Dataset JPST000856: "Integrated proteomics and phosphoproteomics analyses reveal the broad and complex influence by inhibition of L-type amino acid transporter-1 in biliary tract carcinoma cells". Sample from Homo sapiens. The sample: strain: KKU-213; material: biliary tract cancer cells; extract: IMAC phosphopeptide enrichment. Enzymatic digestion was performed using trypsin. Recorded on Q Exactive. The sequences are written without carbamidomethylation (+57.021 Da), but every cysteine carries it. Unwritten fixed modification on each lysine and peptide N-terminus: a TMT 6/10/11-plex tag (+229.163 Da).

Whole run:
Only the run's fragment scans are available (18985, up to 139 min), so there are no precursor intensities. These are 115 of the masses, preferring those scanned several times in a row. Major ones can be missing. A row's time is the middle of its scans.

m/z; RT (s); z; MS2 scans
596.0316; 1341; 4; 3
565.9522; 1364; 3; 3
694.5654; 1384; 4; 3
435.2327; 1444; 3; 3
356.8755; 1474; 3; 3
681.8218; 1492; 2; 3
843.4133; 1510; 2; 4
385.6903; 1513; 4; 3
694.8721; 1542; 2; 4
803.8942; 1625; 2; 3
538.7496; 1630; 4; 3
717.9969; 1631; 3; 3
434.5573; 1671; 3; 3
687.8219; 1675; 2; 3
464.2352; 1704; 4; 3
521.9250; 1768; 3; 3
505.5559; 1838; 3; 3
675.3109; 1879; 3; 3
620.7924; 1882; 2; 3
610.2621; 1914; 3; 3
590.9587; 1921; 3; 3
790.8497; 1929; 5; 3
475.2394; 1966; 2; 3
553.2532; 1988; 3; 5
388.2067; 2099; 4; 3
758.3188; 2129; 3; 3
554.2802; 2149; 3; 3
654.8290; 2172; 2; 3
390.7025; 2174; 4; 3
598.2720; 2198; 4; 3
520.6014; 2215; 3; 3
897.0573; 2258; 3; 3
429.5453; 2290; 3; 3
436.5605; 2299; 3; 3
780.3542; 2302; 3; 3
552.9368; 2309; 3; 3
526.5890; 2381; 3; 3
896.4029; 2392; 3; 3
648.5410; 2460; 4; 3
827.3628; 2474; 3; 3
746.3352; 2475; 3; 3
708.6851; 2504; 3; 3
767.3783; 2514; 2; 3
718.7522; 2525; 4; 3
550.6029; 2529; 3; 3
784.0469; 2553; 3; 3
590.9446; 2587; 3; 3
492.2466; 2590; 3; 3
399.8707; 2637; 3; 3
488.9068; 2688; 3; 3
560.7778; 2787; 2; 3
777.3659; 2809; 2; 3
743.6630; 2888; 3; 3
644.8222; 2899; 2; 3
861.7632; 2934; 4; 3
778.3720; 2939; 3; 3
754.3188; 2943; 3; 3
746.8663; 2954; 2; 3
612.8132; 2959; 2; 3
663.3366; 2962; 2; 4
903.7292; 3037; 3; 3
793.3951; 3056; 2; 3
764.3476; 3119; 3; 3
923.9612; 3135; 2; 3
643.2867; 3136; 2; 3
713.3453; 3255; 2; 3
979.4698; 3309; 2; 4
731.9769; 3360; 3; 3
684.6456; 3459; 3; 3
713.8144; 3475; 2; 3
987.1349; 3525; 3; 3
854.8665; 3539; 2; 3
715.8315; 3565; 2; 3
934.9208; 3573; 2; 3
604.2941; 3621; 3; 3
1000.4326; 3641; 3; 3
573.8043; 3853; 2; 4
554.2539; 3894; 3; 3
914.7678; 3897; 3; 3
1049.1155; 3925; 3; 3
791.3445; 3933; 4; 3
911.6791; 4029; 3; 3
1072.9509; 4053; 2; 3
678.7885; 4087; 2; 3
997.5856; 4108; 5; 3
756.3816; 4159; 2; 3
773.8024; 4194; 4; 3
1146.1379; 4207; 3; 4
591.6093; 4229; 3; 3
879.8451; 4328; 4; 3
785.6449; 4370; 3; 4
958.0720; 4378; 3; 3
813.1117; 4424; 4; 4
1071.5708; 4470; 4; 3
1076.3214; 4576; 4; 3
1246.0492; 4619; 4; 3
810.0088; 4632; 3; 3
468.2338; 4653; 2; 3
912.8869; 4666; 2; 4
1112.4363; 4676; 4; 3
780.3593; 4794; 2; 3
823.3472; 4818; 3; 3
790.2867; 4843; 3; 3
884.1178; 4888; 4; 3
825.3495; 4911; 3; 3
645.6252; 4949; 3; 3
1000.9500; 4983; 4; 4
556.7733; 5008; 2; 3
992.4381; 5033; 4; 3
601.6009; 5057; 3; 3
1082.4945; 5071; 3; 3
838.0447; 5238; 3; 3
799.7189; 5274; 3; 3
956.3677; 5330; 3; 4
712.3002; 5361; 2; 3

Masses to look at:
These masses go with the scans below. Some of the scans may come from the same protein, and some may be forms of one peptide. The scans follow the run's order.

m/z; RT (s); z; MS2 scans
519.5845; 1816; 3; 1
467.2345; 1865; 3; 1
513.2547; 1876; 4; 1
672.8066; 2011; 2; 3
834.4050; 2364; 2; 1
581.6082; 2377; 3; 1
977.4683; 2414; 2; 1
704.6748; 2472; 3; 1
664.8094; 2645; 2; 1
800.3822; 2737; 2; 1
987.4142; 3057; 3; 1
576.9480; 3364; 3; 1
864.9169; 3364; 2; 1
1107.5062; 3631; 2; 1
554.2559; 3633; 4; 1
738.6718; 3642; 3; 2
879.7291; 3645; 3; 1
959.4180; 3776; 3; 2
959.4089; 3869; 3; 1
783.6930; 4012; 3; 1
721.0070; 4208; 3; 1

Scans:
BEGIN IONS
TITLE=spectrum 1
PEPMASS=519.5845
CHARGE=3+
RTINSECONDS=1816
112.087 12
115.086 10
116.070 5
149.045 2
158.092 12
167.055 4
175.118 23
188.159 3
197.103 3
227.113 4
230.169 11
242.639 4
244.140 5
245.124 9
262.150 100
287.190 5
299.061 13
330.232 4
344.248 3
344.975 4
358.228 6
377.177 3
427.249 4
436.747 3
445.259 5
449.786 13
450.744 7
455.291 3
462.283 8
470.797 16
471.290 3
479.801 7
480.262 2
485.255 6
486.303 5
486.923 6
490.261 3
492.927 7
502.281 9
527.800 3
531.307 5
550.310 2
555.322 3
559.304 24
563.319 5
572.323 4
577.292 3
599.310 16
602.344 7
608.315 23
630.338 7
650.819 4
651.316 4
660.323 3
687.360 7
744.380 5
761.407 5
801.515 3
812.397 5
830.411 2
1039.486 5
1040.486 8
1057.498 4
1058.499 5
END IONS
ID: GASGGAGGRS[Phospho]LDSR - 99%
Source protein: TSC22 domain family protein 4 (TSC22D4, Q9Y3Q8)
What each peak is:
175.118	y1
262.150	y2
377.177	y3
490.261	y4
287.190	b1
358.228	b2
445.259	b3
502.281	b4
559.304	b5
630.338	b6
687.360	b7
744.380	b8
450.744	b9++
158.092	y1-NH3
244.140	y2-H2O
245.124	y2-NH3
427.249	b3-H2O
485.255	b10-H3PO4++
599.310	b12-H3PO4++
330.232	a2
531.307	a5
602.344	a6
486.923	precursor-H3PO4+++
112.087	imm R-NH3
230.169	cleaved tag

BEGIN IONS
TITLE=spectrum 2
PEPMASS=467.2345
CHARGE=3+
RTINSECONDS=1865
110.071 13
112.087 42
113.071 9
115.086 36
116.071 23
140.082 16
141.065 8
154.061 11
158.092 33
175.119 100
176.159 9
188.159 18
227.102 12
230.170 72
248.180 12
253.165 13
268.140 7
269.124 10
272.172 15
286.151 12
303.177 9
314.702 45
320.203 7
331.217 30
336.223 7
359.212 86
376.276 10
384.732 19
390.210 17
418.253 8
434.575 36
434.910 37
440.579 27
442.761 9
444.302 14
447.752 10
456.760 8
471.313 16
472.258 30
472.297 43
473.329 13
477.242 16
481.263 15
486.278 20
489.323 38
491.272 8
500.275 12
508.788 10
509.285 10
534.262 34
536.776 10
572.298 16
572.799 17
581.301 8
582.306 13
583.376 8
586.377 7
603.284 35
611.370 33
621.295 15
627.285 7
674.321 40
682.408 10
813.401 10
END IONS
ID: ELRAS[Phospho]GSSQR - 99%
Source protein: Abasic site processing protein HMCES (HMCES, Q96FZ2)
What each peak is:
175.119	y1
303.177	y2
390.210	y3
477.242	y4
534.262	y5
359.212	b1
472.297	b2
314.702	b3++
158.092	y1-NH3
286.151	y2-NH3
603.284	y6-H3PO4
674.321	y7-H3PO4
472.258	y9-H3PO4++
611.370	b3-NH3
682.408	b4-NH3
384.732	b5-H3PO4++
456.760	b7-H3PO4++
500.275	b8-H3PO4++
331.217	a1
444.302	a2
434.575	precursor-H3PO4+++
112.087	imm R-NH3
230.170	cleaved tag
434.910	precursor-H3PO4+++ isotope

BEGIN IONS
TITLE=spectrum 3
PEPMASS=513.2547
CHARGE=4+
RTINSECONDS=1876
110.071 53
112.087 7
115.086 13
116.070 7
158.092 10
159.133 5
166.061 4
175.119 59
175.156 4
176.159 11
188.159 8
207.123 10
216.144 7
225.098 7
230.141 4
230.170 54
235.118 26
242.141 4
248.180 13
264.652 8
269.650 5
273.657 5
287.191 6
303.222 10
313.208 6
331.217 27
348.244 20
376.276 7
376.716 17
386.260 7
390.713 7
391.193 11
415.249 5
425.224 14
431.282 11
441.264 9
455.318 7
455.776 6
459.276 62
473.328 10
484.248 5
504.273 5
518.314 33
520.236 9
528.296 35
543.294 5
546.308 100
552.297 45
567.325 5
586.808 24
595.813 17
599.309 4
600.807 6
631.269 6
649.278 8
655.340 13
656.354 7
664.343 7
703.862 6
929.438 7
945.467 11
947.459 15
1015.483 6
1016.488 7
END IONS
ID: TQSPHS[Phospho]PKEESER - 99%
Source protein: Rho GTPase-activating protein 21 (ARHGAP21, Q5T5U3)
What each peak is:
175.119	y1
391.193	y3
520.236	y4
649.278	y5
552.297	y7++
331.217	b1
459.276	b2
546.308	b3
390.713	b5++
158.092	y1-NH3
631.269	y5-H2O
543.294	y7-H2O++
586.808	y8-H3PO4++
655.340	y9-H3PO4++
703.862	y10-H3PO4++
441.264	b2-H2O
528.296	b3-H2O
425.224	b6-H3PO4++
929.438	b12-H2O++
303.222	a1
431.282	a2
518.314	a3
207.123	internal PH-CO
235.118	internal PH
455.318	internal PK
110.071	imm H
112.087	imm R-NH3
230.170	cleaved tag

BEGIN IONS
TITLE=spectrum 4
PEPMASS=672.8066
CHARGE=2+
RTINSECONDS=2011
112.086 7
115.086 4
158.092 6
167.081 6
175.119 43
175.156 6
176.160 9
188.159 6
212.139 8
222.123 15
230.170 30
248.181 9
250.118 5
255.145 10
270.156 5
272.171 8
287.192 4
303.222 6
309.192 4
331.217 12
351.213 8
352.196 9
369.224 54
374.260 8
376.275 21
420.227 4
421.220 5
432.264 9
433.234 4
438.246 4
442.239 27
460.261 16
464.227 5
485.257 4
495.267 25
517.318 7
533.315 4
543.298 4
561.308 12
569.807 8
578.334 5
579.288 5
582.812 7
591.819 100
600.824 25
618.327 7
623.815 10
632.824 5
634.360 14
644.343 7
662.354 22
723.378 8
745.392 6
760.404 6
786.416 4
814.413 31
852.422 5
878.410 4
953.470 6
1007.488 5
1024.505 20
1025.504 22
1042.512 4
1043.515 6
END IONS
ID: TETTM[Oxidation]S[Phospho]PPR - 99%
Source protein: Zinc finger protein 646 (ZNF646, O15015)
What each peak is:
175.119	y1
272.171	y2
369.224	y3
331.217	b1
460.261	b2
561.308	b3
662.354	b4
158.092	y1-NH3
255.145	y2-NH3
351.213	y3-H2O
352.196	y3-NH3
438.246	y4-H3PO4
543.298	b3-H2O
644.343	b4-H2O
745.392	b5-CH4SO
878.410	b6-H3PO4
303.222	a1
432.264	a2
533.315	a3
634.360	a4
623.815	precursor-H3PO4++
112.086	imm R-NH3
230.170	cleaved tag

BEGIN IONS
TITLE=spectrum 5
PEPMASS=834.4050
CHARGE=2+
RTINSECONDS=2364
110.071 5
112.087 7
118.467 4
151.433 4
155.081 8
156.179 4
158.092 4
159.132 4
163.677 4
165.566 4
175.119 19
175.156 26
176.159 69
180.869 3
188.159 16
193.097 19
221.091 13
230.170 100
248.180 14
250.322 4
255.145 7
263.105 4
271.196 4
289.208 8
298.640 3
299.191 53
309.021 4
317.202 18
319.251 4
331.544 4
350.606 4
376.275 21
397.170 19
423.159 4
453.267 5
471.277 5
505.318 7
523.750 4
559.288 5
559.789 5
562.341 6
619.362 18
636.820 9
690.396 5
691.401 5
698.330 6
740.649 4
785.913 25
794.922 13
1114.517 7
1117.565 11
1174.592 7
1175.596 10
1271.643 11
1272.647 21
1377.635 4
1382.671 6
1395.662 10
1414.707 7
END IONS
ID: S[Phospho]PGPGEGSAGGEK - 99%
Source protein: Transcription intermediary factor 1-beta (TRIM28, Q13263)
What each peak is:
376.275	y1
505.318	y2
562.341	y3
619.362	y4
690.396	y5
1117.565	y10
559.288	y10++
1174.592	y11
1271.643	y12
397.170	b1
453.267	b3-H3PO4
230.170	cleaved tag
559.789	y10++ isotope
1175.596	y11 isotope

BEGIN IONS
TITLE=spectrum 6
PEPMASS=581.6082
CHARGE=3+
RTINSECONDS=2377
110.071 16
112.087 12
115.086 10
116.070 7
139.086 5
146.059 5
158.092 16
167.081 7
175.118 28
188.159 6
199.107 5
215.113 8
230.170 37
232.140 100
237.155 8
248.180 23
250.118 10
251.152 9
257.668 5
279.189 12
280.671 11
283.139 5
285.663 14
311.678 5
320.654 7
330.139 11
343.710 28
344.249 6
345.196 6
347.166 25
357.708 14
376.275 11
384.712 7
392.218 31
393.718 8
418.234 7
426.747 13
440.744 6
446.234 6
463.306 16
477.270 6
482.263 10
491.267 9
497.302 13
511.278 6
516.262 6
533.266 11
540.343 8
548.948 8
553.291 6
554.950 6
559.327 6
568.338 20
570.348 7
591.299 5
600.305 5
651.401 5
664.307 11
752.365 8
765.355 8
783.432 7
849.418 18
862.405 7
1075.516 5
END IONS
ID: RAGAES[Phospho]PTMSVDGR - 99%
Source protein: Zinc finger protein 217 (ZNF217, O75362)
What each peak is:
175.118	y1
232.140	y2
347.166	y3
446.234	y4
533.266	y5
664.307	y6
765.355	y7
862.405	y8
257.668	b3++
357.708	b5++
158.092	y1-NH3
215.113	y2-NH3
330.139	y3-NH3
497.302	b3-NH3
568.338	b4-NH3
783.432	b6-H3PO4
392.218	b6-H3PO4++
440.744	b7-H3PO4++
491.267	b8-H3PO4++
600.305	b10-H3PO4++
548.948	precursor-H3PO4+++
199.107	internal PT
112.087	imm R-NH3
230.170	cleaved tag

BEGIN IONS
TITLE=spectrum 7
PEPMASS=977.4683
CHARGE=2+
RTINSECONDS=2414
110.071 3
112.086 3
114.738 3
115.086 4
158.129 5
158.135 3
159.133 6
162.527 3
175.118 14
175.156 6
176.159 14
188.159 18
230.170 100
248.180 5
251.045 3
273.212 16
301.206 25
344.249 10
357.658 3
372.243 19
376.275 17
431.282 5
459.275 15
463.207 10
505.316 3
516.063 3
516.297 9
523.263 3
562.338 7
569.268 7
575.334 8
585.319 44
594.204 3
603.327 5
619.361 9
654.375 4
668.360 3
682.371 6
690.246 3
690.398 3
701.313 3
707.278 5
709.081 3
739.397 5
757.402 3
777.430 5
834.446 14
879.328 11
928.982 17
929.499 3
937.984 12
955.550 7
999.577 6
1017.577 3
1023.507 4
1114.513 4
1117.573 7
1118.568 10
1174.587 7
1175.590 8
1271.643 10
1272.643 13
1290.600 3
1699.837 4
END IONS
Relative to scan 5, the neutral mass is about 286.13 Da heavier. Shared peaks include scan 5's y1, y2, y3, y4, y5, y10, y11 and y12.
ID: AASGS[Phospho]PGPGEGSAGGEK - 99%
Source protein: Transcription intermediary factor 1-beta (TRIM28, Q13263)
What each peak is:
376.275	y1
505.316	y2
562.338	y3
619.361	y4
690.398	y5
777.430	y6
834.446	y7
1117.573	y10
1174.587	y11
1271.643	y12
301.206	b1
372.243	b2
459.275	b3
516.297	b4
585.319	b5-H3PO4
682.371	b6-H3PO4
739.397	b7-H3PO4
273.212	a1
344.249	a2
431.282	a3
230.170	cleaved tag
1175.590	y11 isotope
1272.643	y12 isotope

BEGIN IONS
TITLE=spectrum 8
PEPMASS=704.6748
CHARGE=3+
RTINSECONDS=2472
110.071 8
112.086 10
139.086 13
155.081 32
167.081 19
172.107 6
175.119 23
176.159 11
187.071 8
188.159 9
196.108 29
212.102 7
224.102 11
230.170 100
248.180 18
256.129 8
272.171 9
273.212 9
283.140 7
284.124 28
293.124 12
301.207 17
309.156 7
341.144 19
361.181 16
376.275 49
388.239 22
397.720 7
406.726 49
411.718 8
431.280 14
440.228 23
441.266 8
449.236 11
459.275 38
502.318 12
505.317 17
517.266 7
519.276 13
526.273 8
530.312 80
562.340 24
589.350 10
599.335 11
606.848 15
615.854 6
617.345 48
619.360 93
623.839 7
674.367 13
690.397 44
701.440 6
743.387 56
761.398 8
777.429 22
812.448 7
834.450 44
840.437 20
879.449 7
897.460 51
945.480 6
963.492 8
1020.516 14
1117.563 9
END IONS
Against scan 7, the neutral mass is about 158.08 Da heavier. Shared peaks include scan 7's y1, y2, y3, y4, y5, y6, y7 and y10. Shifted by that mass: scan 7's b2 to 530.312 (b4 here), b3 to 617.345 (b5 here), b4 to 674.367 (b6 here).
ID: ASAASGS[Phospho]PGPGEGSAGGEK - 99%
Source protein: Transcription intermediary factor 1-beta (TRIM28, Q13263)
What each peak is:
376.275	y1
505.317	y2
562.340	y3
619.360	y4
690.397	y5
777.429	y6
834.450	y7
963.492	y8
1020.516	y9
1117.563	y10
301.207	b1
388.239	b2
459.275	b3
530.312	b4
617.345	b5
674.367	b6
945.480	y8-H2O
441.266	b3-H2O
599.335	b5-H2O
743.387	b7-H3PO4
840.437	b8-H3PO4
897.460	b9-H3PO4
273.212	a1
431.280	a3
502.318	a4
589.350	a5
155.081	internal PG
187.071	internal GE
212.102	internal GPG
284.124	internal PGE
309.156	internal PGPG
341.144	internal GPGE
230.170	cleaved tag

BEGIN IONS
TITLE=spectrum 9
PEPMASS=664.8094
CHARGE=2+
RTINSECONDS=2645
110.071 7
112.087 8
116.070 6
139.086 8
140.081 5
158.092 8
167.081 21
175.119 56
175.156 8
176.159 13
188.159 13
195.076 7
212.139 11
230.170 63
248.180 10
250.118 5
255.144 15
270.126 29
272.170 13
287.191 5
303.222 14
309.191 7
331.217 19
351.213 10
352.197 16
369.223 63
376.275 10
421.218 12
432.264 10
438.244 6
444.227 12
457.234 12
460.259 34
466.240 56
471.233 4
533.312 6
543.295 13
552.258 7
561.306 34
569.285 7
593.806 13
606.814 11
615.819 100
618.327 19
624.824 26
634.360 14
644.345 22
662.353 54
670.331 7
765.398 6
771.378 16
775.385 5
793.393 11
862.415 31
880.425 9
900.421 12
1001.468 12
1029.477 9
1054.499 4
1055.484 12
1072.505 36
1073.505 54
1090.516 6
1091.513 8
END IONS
Relative to scan 4, this peptide measures about 15.99 Da lighter. Recurring here: that scan's b1, b2, b3, b4, y1, y2 and y3.
ID: TETTMS[Phospho]PPR - 99%
Source protein: Zinc finger protein 646 (ZNF646, O15015)
What each peak is:
175.119	y1
272.170	y2
369.223	y3
331.217	b1
460.259	b2
561.306	b3
662.353	b4
793.393	b5
158.092	y1-NH3
255.144	y2-NH3
351.213	y3-H2O
352.197	y3-NH3
438.244	y4-H3PO4
569.285	y5-H3PO4
670.331	y6-H3PO4
771.378	y7-H3PO4
900.421	y8-H3PO4
543.295	b3-H2O
644.345	b4-H2O
775.385	b5-H2O
862.415	b6-H3PO4
303.222	a1
432.264	a2
533.312	a3
634.360	a4
765.398	a5
615.819	precursor-H3PO4++
112.087	imm R-NH3
230.170	cleaved tag

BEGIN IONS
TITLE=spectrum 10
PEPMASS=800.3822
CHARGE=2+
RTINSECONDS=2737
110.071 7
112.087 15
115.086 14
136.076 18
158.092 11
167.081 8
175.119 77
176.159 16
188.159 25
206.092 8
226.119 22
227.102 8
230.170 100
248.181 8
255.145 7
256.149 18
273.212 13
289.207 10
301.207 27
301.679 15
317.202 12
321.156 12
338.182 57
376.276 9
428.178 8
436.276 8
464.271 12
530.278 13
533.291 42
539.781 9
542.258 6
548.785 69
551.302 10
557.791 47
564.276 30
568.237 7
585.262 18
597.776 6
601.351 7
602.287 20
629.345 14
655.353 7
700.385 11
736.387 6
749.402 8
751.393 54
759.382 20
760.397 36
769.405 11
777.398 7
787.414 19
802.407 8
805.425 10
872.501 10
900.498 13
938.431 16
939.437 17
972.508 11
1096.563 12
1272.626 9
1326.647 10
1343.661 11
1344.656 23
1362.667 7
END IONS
ID: SSGS[Phospho]VASLPQSDR - 98%
Source protein: CLIP-associating protein 2 (CLASP2, O75122)
What each peak is:
175.119	y1
602.287	y5
802.407	y7
972.508	y9
317.202	b1
158.092	y1-NH3
585.262	y5-NH3
530.278	b4-H3PO4
629.345	b5-H3PO4
700.385	b6-H3PO4
787.414	b7-H3PO4
900.498	b8-H3PO4
289.207	a1
751.393	precursor-H3PO4++
428.178	internal PQSD
112.087	imm R-NH3
230.170	cleaved tag

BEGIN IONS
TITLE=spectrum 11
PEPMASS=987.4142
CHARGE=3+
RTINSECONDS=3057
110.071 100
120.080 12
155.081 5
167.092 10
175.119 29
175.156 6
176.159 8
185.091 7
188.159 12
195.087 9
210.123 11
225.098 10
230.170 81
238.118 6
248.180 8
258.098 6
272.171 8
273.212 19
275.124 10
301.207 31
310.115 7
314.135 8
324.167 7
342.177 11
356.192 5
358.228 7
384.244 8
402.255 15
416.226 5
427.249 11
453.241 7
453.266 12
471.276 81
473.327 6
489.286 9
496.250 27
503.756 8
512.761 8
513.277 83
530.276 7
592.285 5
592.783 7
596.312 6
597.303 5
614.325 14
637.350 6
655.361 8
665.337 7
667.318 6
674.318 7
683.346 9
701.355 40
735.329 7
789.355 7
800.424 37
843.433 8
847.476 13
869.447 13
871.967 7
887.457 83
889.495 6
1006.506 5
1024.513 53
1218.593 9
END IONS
ID: ATS[Phospho]PSS[Phospho]SVSGDFDDGHHSVSTPGPSR - 20%; or ATS[Phospho]PSSS[Phospho]VSGDFDDGHHSVSTPGPSR - 15%; or ATSPS[Phospho]S[Phospho]SVSGDFDDGHHSVSTPGPSR - 15%; or ATSPS[Phospho]SS[Phospho]VSGDFDDGHHSVSTPGPSR - 10%; or another sequence or form - 40%
Source protein: Protein polybromo-1 (PBRM1, Q86U86), if the peptide is right
What each peak is, taking the likeliest candidate:
175.119	y1
416.226	y4
513.277	y5
614.325	y6
701.355	y7
800.424	y8
887.457	y9
1024.513	y10
512.761	y10++
1218.593	y12
667.318	y13++
301.207	b1
402.255	b2
342.177	y3-NH3
496.250	y5-NH3
596.312	y6-H2O
597.303	y6-NH3
683.346	y7-H2O
869.447	y9-H2O
1006.506	y10-H2O
503.756	y10-H2O++
789.355	y15-H2O++
384.244	b2-H2O
471.276	b3-H3PO4
655.361	b5-H3PO4
735.329	b5-H2O
273.212	a1
155.081	internal PG
167.092	internal GH-CO
185.091	internal PS
195.087	internal GH
225.098	internal HS
275.124	internal HH
310.115	internal DGH
324.167	internal HSV
110.071	imm H
120.080	imm F
230.170	cleaved tag

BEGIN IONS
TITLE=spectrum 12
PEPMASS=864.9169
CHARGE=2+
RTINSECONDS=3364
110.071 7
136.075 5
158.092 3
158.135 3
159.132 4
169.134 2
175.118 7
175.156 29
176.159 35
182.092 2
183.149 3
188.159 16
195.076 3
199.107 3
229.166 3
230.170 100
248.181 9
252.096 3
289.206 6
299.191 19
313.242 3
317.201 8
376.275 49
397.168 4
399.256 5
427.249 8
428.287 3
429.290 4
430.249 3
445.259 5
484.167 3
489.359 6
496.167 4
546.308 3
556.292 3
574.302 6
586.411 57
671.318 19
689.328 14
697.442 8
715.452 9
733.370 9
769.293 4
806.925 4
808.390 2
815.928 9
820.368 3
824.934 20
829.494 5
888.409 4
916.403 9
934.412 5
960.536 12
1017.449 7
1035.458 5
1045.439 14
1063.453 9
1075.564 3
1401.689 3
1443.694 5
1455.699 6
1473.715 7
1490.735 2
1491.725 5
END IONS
ID: S[Phospho]QEDMNEPLK - 99%
Source protein: CLIP-associating protein 2 (CLASP2, O75122)
What each peak is:
376.275	y1
489.359	y2
586.411	y3
715.452	y4
829.494	y5
960.536	y6
1075.564	y7
397.168	b1
769.293	b4
697.442	y4-H2O
427.249	b2-H3PO4
556.292	b3-H3PO4
671.318	b4-H3PO4
916.403	b6-H3PO4
1045.439	b7-H3PO4
815.928	precursor-H3PO4++
230.170	cleaved tag

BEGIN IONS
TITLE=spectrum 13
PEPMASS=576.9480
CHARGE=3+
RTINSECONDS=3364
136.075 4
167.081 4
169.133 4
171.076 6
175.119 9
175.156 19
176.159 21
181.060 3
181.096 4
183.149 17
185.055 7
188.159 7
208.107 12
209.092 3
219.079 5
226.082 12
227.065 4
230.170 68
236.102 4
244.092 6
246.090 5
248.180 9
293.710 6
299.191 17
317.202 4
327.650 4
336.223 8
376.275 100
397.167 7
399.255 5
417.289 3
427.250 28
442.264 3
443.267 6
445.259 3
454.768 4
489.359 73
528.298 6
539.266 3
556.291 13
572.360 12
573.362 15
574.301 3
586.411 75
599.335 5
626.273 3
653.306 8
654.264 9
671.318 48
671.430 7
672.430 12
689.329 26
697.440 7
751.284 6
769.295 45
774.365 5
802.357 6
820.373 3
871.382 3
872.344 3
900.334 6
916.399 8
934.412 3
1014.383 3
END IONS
The same neutral mass as scan 12, at another charge and at about the same time. Shared peaks include scan 12's b1, b4, y1, y2 and y3.
ID: S[Phospho]QEDMNEPLK - 99%
Source protein: CLIP-associating protein 2 (CLASP2, O75122)
What each peak is:
376.275	y1
489.359	y2
586.411	y3
293.710	y3++
397.167	b1
654.264	b3
769.295	b4
900.334	b5
1014.383	b6
697.440	y4-H2O
427.250	b2-H3PO4
556.291	b3-H3PO4
671.318	b4-H3PO4
751.284	b4-H2O
802.357	b5-H3PO4
916.399	b6-H3PO4
626.273	a3
872.344	a5
226.082	internal NE-H2O
244.092	internal NE
246.090	internal MN
230.170	cleaved tag

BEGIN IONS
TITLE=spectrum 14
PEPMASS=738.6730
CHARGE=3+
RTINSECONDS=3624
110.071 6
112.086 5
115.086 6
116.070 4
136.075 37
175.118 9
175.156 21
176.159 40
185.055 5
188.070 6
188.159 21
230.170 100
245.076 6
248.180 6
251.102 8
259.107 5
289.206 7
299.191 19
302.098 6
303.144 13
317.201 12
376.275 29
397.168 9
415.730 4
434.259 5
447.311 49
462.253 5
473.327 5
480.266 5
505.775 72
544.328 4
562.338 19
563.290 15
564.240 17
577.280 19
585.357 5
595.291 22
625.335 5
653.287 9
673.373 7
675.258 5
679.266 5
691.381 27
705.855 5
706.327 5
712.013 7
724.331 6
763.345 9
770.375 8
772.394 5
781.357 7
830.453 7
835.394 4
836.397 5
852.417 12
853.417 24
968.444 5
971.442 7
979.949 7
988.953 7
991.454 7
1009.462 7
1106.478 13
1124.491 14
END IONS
ID: S[Phospho]YDEGLDDYREDAK - 99%
Source protein: Rho GTPase-activating protein 21 (ARHGAP21, Q5T5U3)
What each peak is:
376.275	y1
447.311	y2
562.338	y3
691.381	y4
505.775	y6++
563.290	y7++
705.855	y10++
770.375	y11++
397.168	b1
675.258	b3
544.328	y3-H2O
673.373	y4-H2O
830.453	y5-NH3
415.730	y5-NH3++
462.253	b2-H3PO4
577.280	b3-H3PO4
706.327	b4-H3PO4
763.345	b5-H3PO4
991.454	b7-H3PO4
1106.478	b8-H3PO4
245.076	internal DE
302.098	internal DEG
564.240	internal DYRE
112.086	imm R-NH3
136.075	imm Y
230.170	cleaved tag

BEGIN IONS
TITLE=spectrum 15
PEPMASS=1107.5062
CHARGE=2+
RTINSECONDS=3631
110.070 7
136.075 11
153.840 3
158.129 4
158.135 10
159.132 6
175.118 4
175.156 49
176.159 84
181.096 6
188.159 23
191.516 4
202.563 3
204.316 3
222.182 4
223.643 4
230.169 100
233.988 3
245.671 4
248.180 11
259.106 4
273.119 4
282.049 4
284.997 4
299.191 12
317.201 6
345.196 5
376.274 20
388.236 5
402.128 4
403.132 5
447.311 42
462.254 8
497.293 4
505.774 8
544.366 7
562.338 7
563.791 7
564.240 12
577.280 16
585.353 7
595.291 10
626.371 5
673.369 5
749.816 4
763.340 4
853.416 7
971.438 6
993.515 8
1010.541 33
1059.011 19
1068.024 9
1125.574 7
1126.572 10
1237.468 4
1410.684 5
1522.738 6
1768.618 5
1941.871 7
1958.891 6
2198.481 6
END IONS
The same neutral mass as scan 14, at another charge and at about the same time. Shared peaks include scan 14's y1, y2 and y3.
ID: S[Phospho]YDEGLDDYREDAK - 99%
Source protein: Rho GTPase-activating protein 21 (ARHGAP21, Q5T5U3)
What each peak is:
376.274	y1
447.311	y2
562.338	y3
1010.541	y6
1125.574	y7
673.369	y4-H2O
993.515	y6-NH3
462.254	b2-H3PO4
577.280	b3-H3PO4
763.340	b5-H3PO4
564.240	internal DYRE
136.075	imm Y
230.169	cleaved tag

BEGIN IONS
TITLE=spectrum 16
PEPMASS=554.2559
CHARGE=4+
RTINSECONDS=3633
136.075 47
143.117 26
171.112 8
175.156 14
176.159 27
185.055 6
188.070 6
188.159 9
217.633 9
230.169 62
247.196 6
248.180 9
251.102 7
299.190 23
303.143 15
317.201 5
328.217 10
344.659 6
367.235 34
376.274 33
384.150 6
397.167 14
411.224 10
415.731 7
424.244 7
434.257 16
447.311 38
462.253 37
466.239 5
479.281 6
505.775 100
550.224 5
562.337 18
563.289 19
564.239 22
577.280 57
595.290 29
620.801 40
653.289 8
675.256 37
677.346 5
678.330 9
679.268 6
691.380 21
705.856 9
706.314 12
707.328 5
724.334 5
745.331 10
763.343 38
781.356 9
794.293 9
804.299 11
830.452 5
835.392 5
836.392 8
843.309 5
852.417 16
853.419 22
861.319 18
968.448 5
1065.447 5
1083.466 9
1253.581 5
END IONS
The same neutral mass as scan 14, at another charge and at about the same time. The peaks in common include scan 14's b3, y1, y2, y3, y4, y6++, y7++ and y10++.
ID: S[Phospho]YDEGLDDYREDAK - 99%
Source protein: Rho GTPase-activating protein 21 (ARHGAP21, Q5T5U3)
What each peak is:
376.274	y1
447.311	y2
562.337	y3
691.380	y4
424.244	y5++
505.775	y6++
563.289	y7++
620.801	y8++
677.346	y9++
705.856	y10++
397.167	b1
675.256	b3
804.299	b4
861.319	b5
830.452	y5-NH3
415.731	y5-NH3++
462.253	b2-H3PO4
577.280	b3-H3PO4
763.343	b5-H3PO4
843.309	b5-H2O
143.117	internal GL-CO
171.112	internal GL
550.224	internal DDYR
564.239	internal DYRE
136.075	imm Y
230.169	cleaved tag

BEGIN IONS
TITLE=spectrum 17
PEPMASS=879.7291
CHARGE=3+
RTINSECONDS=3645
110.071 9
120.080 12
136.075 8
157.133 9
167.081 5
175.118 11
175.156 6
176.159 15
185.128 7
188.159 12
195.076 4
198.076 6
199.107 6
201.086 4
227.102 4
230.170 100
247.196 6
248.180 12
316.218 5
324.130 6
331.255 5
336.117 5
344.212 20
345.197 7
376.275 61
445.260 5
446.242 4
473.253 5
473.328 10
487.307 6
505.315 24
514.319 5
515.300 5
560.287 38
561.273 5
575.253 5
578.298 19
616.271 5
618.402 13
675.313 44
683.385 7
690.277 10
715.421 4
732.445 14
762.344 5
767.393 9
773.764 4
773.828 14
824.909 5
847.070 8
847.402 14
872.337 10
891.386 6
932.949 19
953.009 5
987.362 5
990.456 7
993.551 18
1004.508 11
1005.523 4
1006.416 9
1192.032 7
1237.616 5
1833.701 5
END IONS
ID: NTDN[Deamidated]S[Phospho]EDSRAEDNFNLEK - 90%
Source protein: Protein polybromo-1 (PBRM1, Q86U86)
What each peak is:
376.275	y1
505.315	y2
618.402	y3
732.445	y4
993.551	y6
1237.616	y8
344.212	b1
445.260	b2
560.287	b3
675.313	b4
487.307	y2-H2O
715.421	y4-NH3
767.393	y11-H2O++
824.909	y12-H2O++
932.949	y14-H3PO4++
990.456	y15-H3PO4++
616.271	b9-H3PO4++
773.828	b12-H3PO4++
316.218	a1
847.070	precursor-H3PO4+++
201.086	internal AE
120.080	imm F
230.170	cleaved tag
847.402	precursor-H3PO4+++ isotope

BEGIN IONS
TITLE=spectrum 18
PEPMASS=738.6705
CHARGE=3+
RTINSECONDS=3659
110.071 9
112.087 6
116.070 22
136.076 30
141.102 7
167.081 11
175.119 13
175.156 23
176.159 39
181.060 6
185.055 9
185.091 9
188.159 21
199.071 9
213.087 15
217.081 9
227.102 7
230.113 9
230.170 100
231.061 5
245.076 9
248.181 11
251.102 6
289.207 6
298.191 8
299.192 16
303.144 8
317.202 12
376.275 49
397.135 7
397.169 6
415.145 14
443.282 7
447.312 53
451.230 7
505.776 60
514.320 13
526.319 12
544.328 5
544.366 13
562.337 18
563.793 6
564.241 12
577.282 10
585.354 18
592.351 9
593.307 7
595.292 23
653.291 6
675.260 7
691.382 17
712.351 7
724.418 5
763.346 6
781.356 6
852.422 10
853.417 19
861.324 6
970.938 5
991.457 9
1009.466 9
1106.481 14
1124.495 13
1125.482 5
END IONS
The same neutral mass as scan 16, at another charge and at about the same time. The peaks in common include scan 16's b1, b3, b5, y1, y2, y3, y4 and y6++.
ID: S[Phospho]YDEGLDDYREDAK - 98%
Source protein: Rho GTPase-activating protein 21 (ARHGAP21, Q5T5U3)
What each peak is:
376.275	y1
447.312	y2
562.337	y3
691.382	y4
505.776	y6++
397.169	b1
675.260	b3
861.324	b5
544.328	y3-H2O
577.282	b3-H3PO4
763.346	b5-H3PO4
991.457	b7-H3PO4
1106.481	b8-H3PO4
564.241	internal DYRE
112.087	imm R-NH3
136.076	imm Y
230.170	cleaved tag

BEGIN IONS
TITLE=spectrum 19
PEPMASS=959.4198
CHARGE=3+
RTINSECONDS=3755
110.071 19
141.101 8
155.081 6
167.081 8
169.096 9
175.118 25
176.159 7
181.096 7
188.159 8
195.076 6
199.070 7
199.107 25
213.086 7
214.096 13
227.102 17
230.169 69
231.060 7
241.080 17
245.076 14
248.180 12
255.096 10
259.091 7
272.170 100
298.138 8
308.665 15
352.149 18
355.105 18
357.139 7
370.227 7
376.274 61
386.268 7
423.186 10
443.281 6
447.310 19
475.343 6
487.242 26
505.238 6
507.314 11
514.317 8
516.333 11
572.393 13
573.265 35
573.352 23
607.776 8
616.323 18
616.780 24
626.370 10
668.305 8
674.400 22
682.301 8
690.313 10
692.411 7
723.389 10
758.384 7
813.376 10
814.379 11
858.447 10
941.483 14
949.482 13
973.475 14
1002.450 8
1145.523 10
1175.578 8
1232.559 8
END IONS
ID: RDDIEDGDSMISSATS[Phospho]DTGS[Phospho]AK - 30%; or RDDIEDGDSMISS[Phospho]ATSDTGS[Phospho]AK - 25%; or RDDIEDGDSMISSAT[Phospho]SDTGS[Phospho]AK - 20%; or RDDIEDGDSMIS[Phospho]SATSDTGS[Phospho]AK - 15%; or another sequence or form - 10%
Source protein: Protein polybromo-1 (PBRM1, Q86U86)
What each peak is, taking the likeliest candidate:
376.274	y1
447.310	y2
386.268	b1
616.323	b3
308.665	b3++
858.447	b5
973.475	b6
487.242	b6++
1145.523	b8
573.265	b8++
1232.559	b9
616.780	b9++
682.301	b10++
516.333	y3-H3PO4
573.352	y4-H3PO4
674.400	y5-H3PO4
607.776	b9-H2O++
230.169	cleaved tag

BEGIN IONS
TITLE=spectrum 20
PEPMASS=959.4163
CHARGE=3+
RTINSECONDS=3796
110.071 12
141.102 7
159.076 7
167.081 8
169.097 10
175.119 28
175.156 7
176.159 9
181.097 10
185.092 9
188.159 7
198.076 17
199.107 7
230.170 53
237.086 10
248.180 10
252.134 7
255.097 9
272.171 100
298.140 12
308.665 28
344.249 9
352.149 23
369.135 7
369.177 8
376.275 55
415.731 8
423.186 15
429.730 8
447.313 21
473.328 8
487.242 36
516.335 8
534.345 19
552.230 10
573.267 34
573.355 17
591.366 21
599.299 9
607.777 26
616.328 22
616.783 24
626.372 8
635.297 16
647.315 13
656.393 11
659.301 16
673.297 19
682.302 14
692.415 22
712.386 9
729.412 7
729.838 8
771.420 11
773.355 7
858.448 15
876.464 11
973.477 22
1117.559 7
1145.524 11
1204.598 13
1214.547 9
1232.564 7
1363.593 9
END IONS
ID: RDDIEDGDSMIS[Phospho]SATS[Phospho]DTGSAK - 45%; or RDDIEDGDS[Phospho]MISSATS[Phospho]DTGSAK - 15%; or RDDIEDGDSMIS[Phospho]S[Phospho]ATSDTGSAK - 10%; or RDDIEDGDSMIS[Phospho]SAT[Phospho]SDTGSAK - 10%; or another sequence or form - 20%
Source protein: Protein polybromo-1 (PBRM1, Q86U86), if the peptide is right
What each peak is, taking the likeliest candidate:
376.275	y1
447.313	y2
534.345	y3
591.366	y4
692.415	y5
616.328	b3
308.665	b3++
729.412	b4
858.448	b5
429.730	b5++
973.477	b6
487.242	b6++
1145.524	b8
573.267	b8++
1232.564	b9
616.783	b9++
1363.593	b10
682.302	b10++
516.335	y3-H2O
573.355	y4-H2O
876.464	y7-H3PO4
599.299	b3-NH3
712.386	b4-NH3
1214.547	b9-H2O
607.777	b9-H2O++
673.297	b10-H2O++
729.838	b11-H2O++
773.355	b12-H3PO4++
159.076	internal SA
230.170	cleaved tag

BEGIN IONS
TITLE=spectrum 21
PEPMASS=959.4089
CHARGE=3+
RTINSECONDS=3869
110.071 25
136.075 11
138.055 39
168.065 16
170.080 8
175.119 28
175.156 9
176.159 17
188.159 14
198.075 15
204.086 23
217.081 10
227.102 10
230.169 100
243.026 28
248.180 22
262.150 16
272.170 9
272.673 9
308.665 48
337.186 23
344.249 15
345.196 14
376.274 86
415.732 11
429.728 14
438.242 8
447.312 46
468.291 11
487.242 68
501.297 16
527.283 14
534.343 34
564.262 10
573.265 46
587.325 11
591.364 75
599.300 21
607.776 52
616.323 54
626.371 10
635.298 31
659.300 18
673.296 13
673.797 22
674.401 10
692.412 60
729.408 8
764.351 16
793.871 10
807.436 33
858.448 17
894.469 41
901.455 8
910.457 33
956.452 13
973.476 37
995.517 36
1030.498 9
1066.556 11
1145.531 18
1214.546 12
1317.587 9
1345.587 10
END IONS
ID: RDDIEDGDS[Phospho]MIS[Phospho]SATSDTGSAK - 50%; or RDDIEDGDS[Phospho]MISS[Phospho]ATSDTGSAK - 40%
Source protein: Protein polybromo-1 (PBRM1, Q86U86)
What each peak is, taking the likeliest candidate:
376.274	y1
447.312	y2
534.343	y3
591.364	y4
692.412	y5
807.436	y6
894.469	y7
995.517	y8
1066.556	y9
501.297	b2
616.323	b3
308.665	b3++
729.408	b4
858.448	b5
429.728	b5++
973.476	b6
487.242	b6++
1030.498	b7
1145.531	b8
573.265	b8++
674.401	y5-H2O
599.300	b3-NH3
956.452	b6-NH3
564.262	b8-H2O++
1214.546	b9-H3PO4
607.776	b9-H3PO4++
1345.587	b10-H3PO4
673.296	b10-H3PO4++
217.081	internal DT
230.169	cleaved tag

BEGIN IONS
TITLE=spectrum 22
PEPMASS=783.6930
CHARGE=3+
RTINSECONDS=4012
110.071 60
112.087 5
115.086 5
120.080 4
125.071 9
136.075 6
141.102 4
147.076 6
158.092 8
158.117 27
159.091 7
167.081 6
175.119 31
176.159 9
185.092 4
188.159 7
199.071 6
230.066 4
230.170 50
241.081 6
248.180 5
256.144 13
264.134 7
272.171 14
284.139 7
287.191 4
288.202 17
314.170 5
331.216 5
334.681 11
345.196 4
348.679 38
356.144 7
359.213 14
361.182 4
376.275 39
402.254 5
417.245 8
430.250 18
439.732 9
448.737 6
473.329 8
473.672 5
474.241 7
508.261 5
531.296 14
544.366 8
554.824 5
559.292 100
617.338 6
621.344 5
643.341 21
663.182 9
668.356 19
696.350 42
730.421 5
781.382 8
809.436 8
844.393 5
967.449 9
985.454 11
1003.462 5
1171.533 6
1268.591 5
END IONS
ID: EAEHLSSPWGESS[Phospho]PEELR - 65%; or EAEHLSSPWGES[Phospho]SPEELR - 15%; or EAEHLSS[Phospho]PWGESSPEELR - 10%
Source protein: GATOR2 complex protein WDR59 (WDR59, Q6PJI9)
What each peak is, taking the likeliest candidate:
175.119	y1
288.202	y2
417.245	y3
643.341	y5
359.213	b1
430.250	b2
559.292	b3
696.350	b4
348.679	b4++
809.436	b5
448.737	b6++
158.092	y1-NH3
985.454	y9-H3PO4
1171.533	y10-H3PO4
1268.591	y11-H3PO4
439.732	b6-H2O++
331.216	a1
402.254	a2
531.296	a3
668.356	a4
167.081	internal SP-H2O
185.092	internal SP
256.144	internal PW-CO
284.139	internal PW
356.144	internal PEE
110.071	imm H
112.087	imm R-NH3
159.091	imm W
230.170	cleaved tag

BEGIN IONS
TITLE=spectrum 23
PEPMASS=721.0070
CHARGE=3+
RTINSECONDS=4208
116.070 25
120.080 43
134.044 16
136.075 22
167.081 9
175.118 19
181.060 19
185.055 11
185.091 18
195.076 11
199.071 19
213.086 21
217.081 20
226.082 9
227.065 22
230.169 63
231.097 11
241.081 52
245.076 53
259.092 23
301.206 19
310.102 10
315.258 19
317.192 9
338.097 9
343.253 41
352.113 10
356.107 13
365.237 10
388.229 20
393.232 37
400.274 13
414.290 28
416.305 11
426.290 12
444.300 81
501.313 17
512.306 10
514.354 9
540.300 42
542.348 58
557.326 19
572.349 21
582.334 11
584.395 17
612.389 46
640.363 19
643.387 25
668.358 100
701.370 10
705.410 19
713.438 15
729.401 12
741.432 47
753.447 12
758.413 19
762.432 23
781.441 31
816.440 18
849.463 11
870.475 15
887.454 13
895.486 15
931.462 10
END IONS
ID: ALQYGSES[Phospho]EEDAALAAAR - 85%; or ALQYGS[Phospho]ESEEDAALAAAR - 10%
Source protein: Protein polybromo-1 (PBRM1, Q86U86)
What each peak is, taking the likeliest candidate:
175.118	y1
317.192	y3
388.229	y4
501.313	y5
572.349	y6
643.387	y7
758.413	y8
887.454	y9
301.206	b1
414.290	b2
542.348	b3
705.410	b4
762.432	b5
849.463	b6
514.354	a3
136.075	imm Y
230.169	cleaved tag

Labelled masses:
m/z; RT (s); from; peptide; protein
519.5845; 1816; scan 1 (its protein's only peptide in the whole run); GASGGAGGRS[Phospho]LDSR; TSC22D4 (rests on one peptide)
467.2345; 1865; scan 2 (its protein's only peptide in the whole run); ELRAS[Phospho]GSSQR; HMCES (rests on one peptide)
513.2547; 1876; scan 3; TQSPHS[Phospho]PKEESER; ARHGAP21
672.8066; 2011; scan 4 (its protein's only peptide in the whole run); TETTM[Oxidation]S[Phospho]PPR; ZNF646 (rests on one peptide)
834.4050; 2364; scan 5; S[Phospho]PGPGEGSAGGEK; TRIM28
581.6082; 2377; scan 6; RAGAES[Phospho]PTMSVDGR; ZNF217
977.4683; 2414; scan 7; AASGS[Phospho]PGPGEGSAGGEK; TRIM28
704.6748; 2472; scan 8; ASAASGS[Phospho]PGPGEGSAGGEK; TRIM28
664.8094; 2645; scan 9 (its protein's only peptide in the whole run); TETTMS[Phospho]PPR; ZNF646 (rests on one peptide)
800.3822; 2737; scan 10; SSGS[Phospho]VASLPQSDR; CLASP2
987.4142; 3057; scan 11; ATS[Phospho]PSS[Phospho]SVSGDFDDGHHSVSTPGPSR (only a guess); PBRM1, if the peptide is right
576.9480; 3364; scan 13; S[Phospho]QEDMNEPLK; CLASP2
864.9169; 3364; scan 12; S[Phospho]QEDMNEPLK; CLASP2
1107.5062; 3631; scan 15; S[Phospho]YDEGLDDYREDAK; ARHGAP21
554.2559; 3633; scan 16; S[Phospho]YDEGLDDYREDAK; ARHGAP21
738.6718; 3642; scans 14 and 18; S[Phospho]YDEGLDDYREDAK; ARHGAP21
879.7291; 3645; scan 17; NTDN[Deamidated]S[Phospho]EDSRAEDNFNLEK; PBRM1
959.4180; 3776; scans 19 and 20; RDDIEDGDSMIS[Phospho]SATS[Phospho]DTGSAK (only a guess); PBRM1, if the peptide is right
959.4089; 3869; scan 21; RDDIEDGDS[Phospho]MIS[Phospho]SATSDTGSAK (site uncertain); PBRM1
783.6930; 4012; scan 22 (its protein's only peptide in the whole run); EAEHLSSPWGESS[Phospho]PEELR (site uncertain); WDR59 (rests on one peptide)
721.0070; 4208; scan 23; ALQYGSES[Phospho]EEDAALAAAR (site uncertain); PBRM1

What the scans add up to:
- Scans 3, 14, 15, 16 and 18: 2 peptides of Rho GTPase-activating protein 21 (ARHGAP21, Q5T5U3). These scans cover residues 881-894 and 1094-1106 of its 1958 residues.
- Scans 5, 7 and 8: 3 peptides of Transcription intermediary factor 1-beta (TRIM28, Q13263). These scans cover residues 13-31 of its 835 residues.
- Scans 10, 12 and 13: 2 peptides of CLIP-associating protein 2 (CLASP2, O75122). These scans cover residues 310-322 and 955-964 of its 1294 residues.
- Scans 17, 19, 21 and 23: 3 peptides of Protein polybromo-1 (PBRM1, Q86U86). These scans cover residues 348-365, 490-511 and 1112-1129 of its 1689 residues. Scans 11 and 20 may belong here too.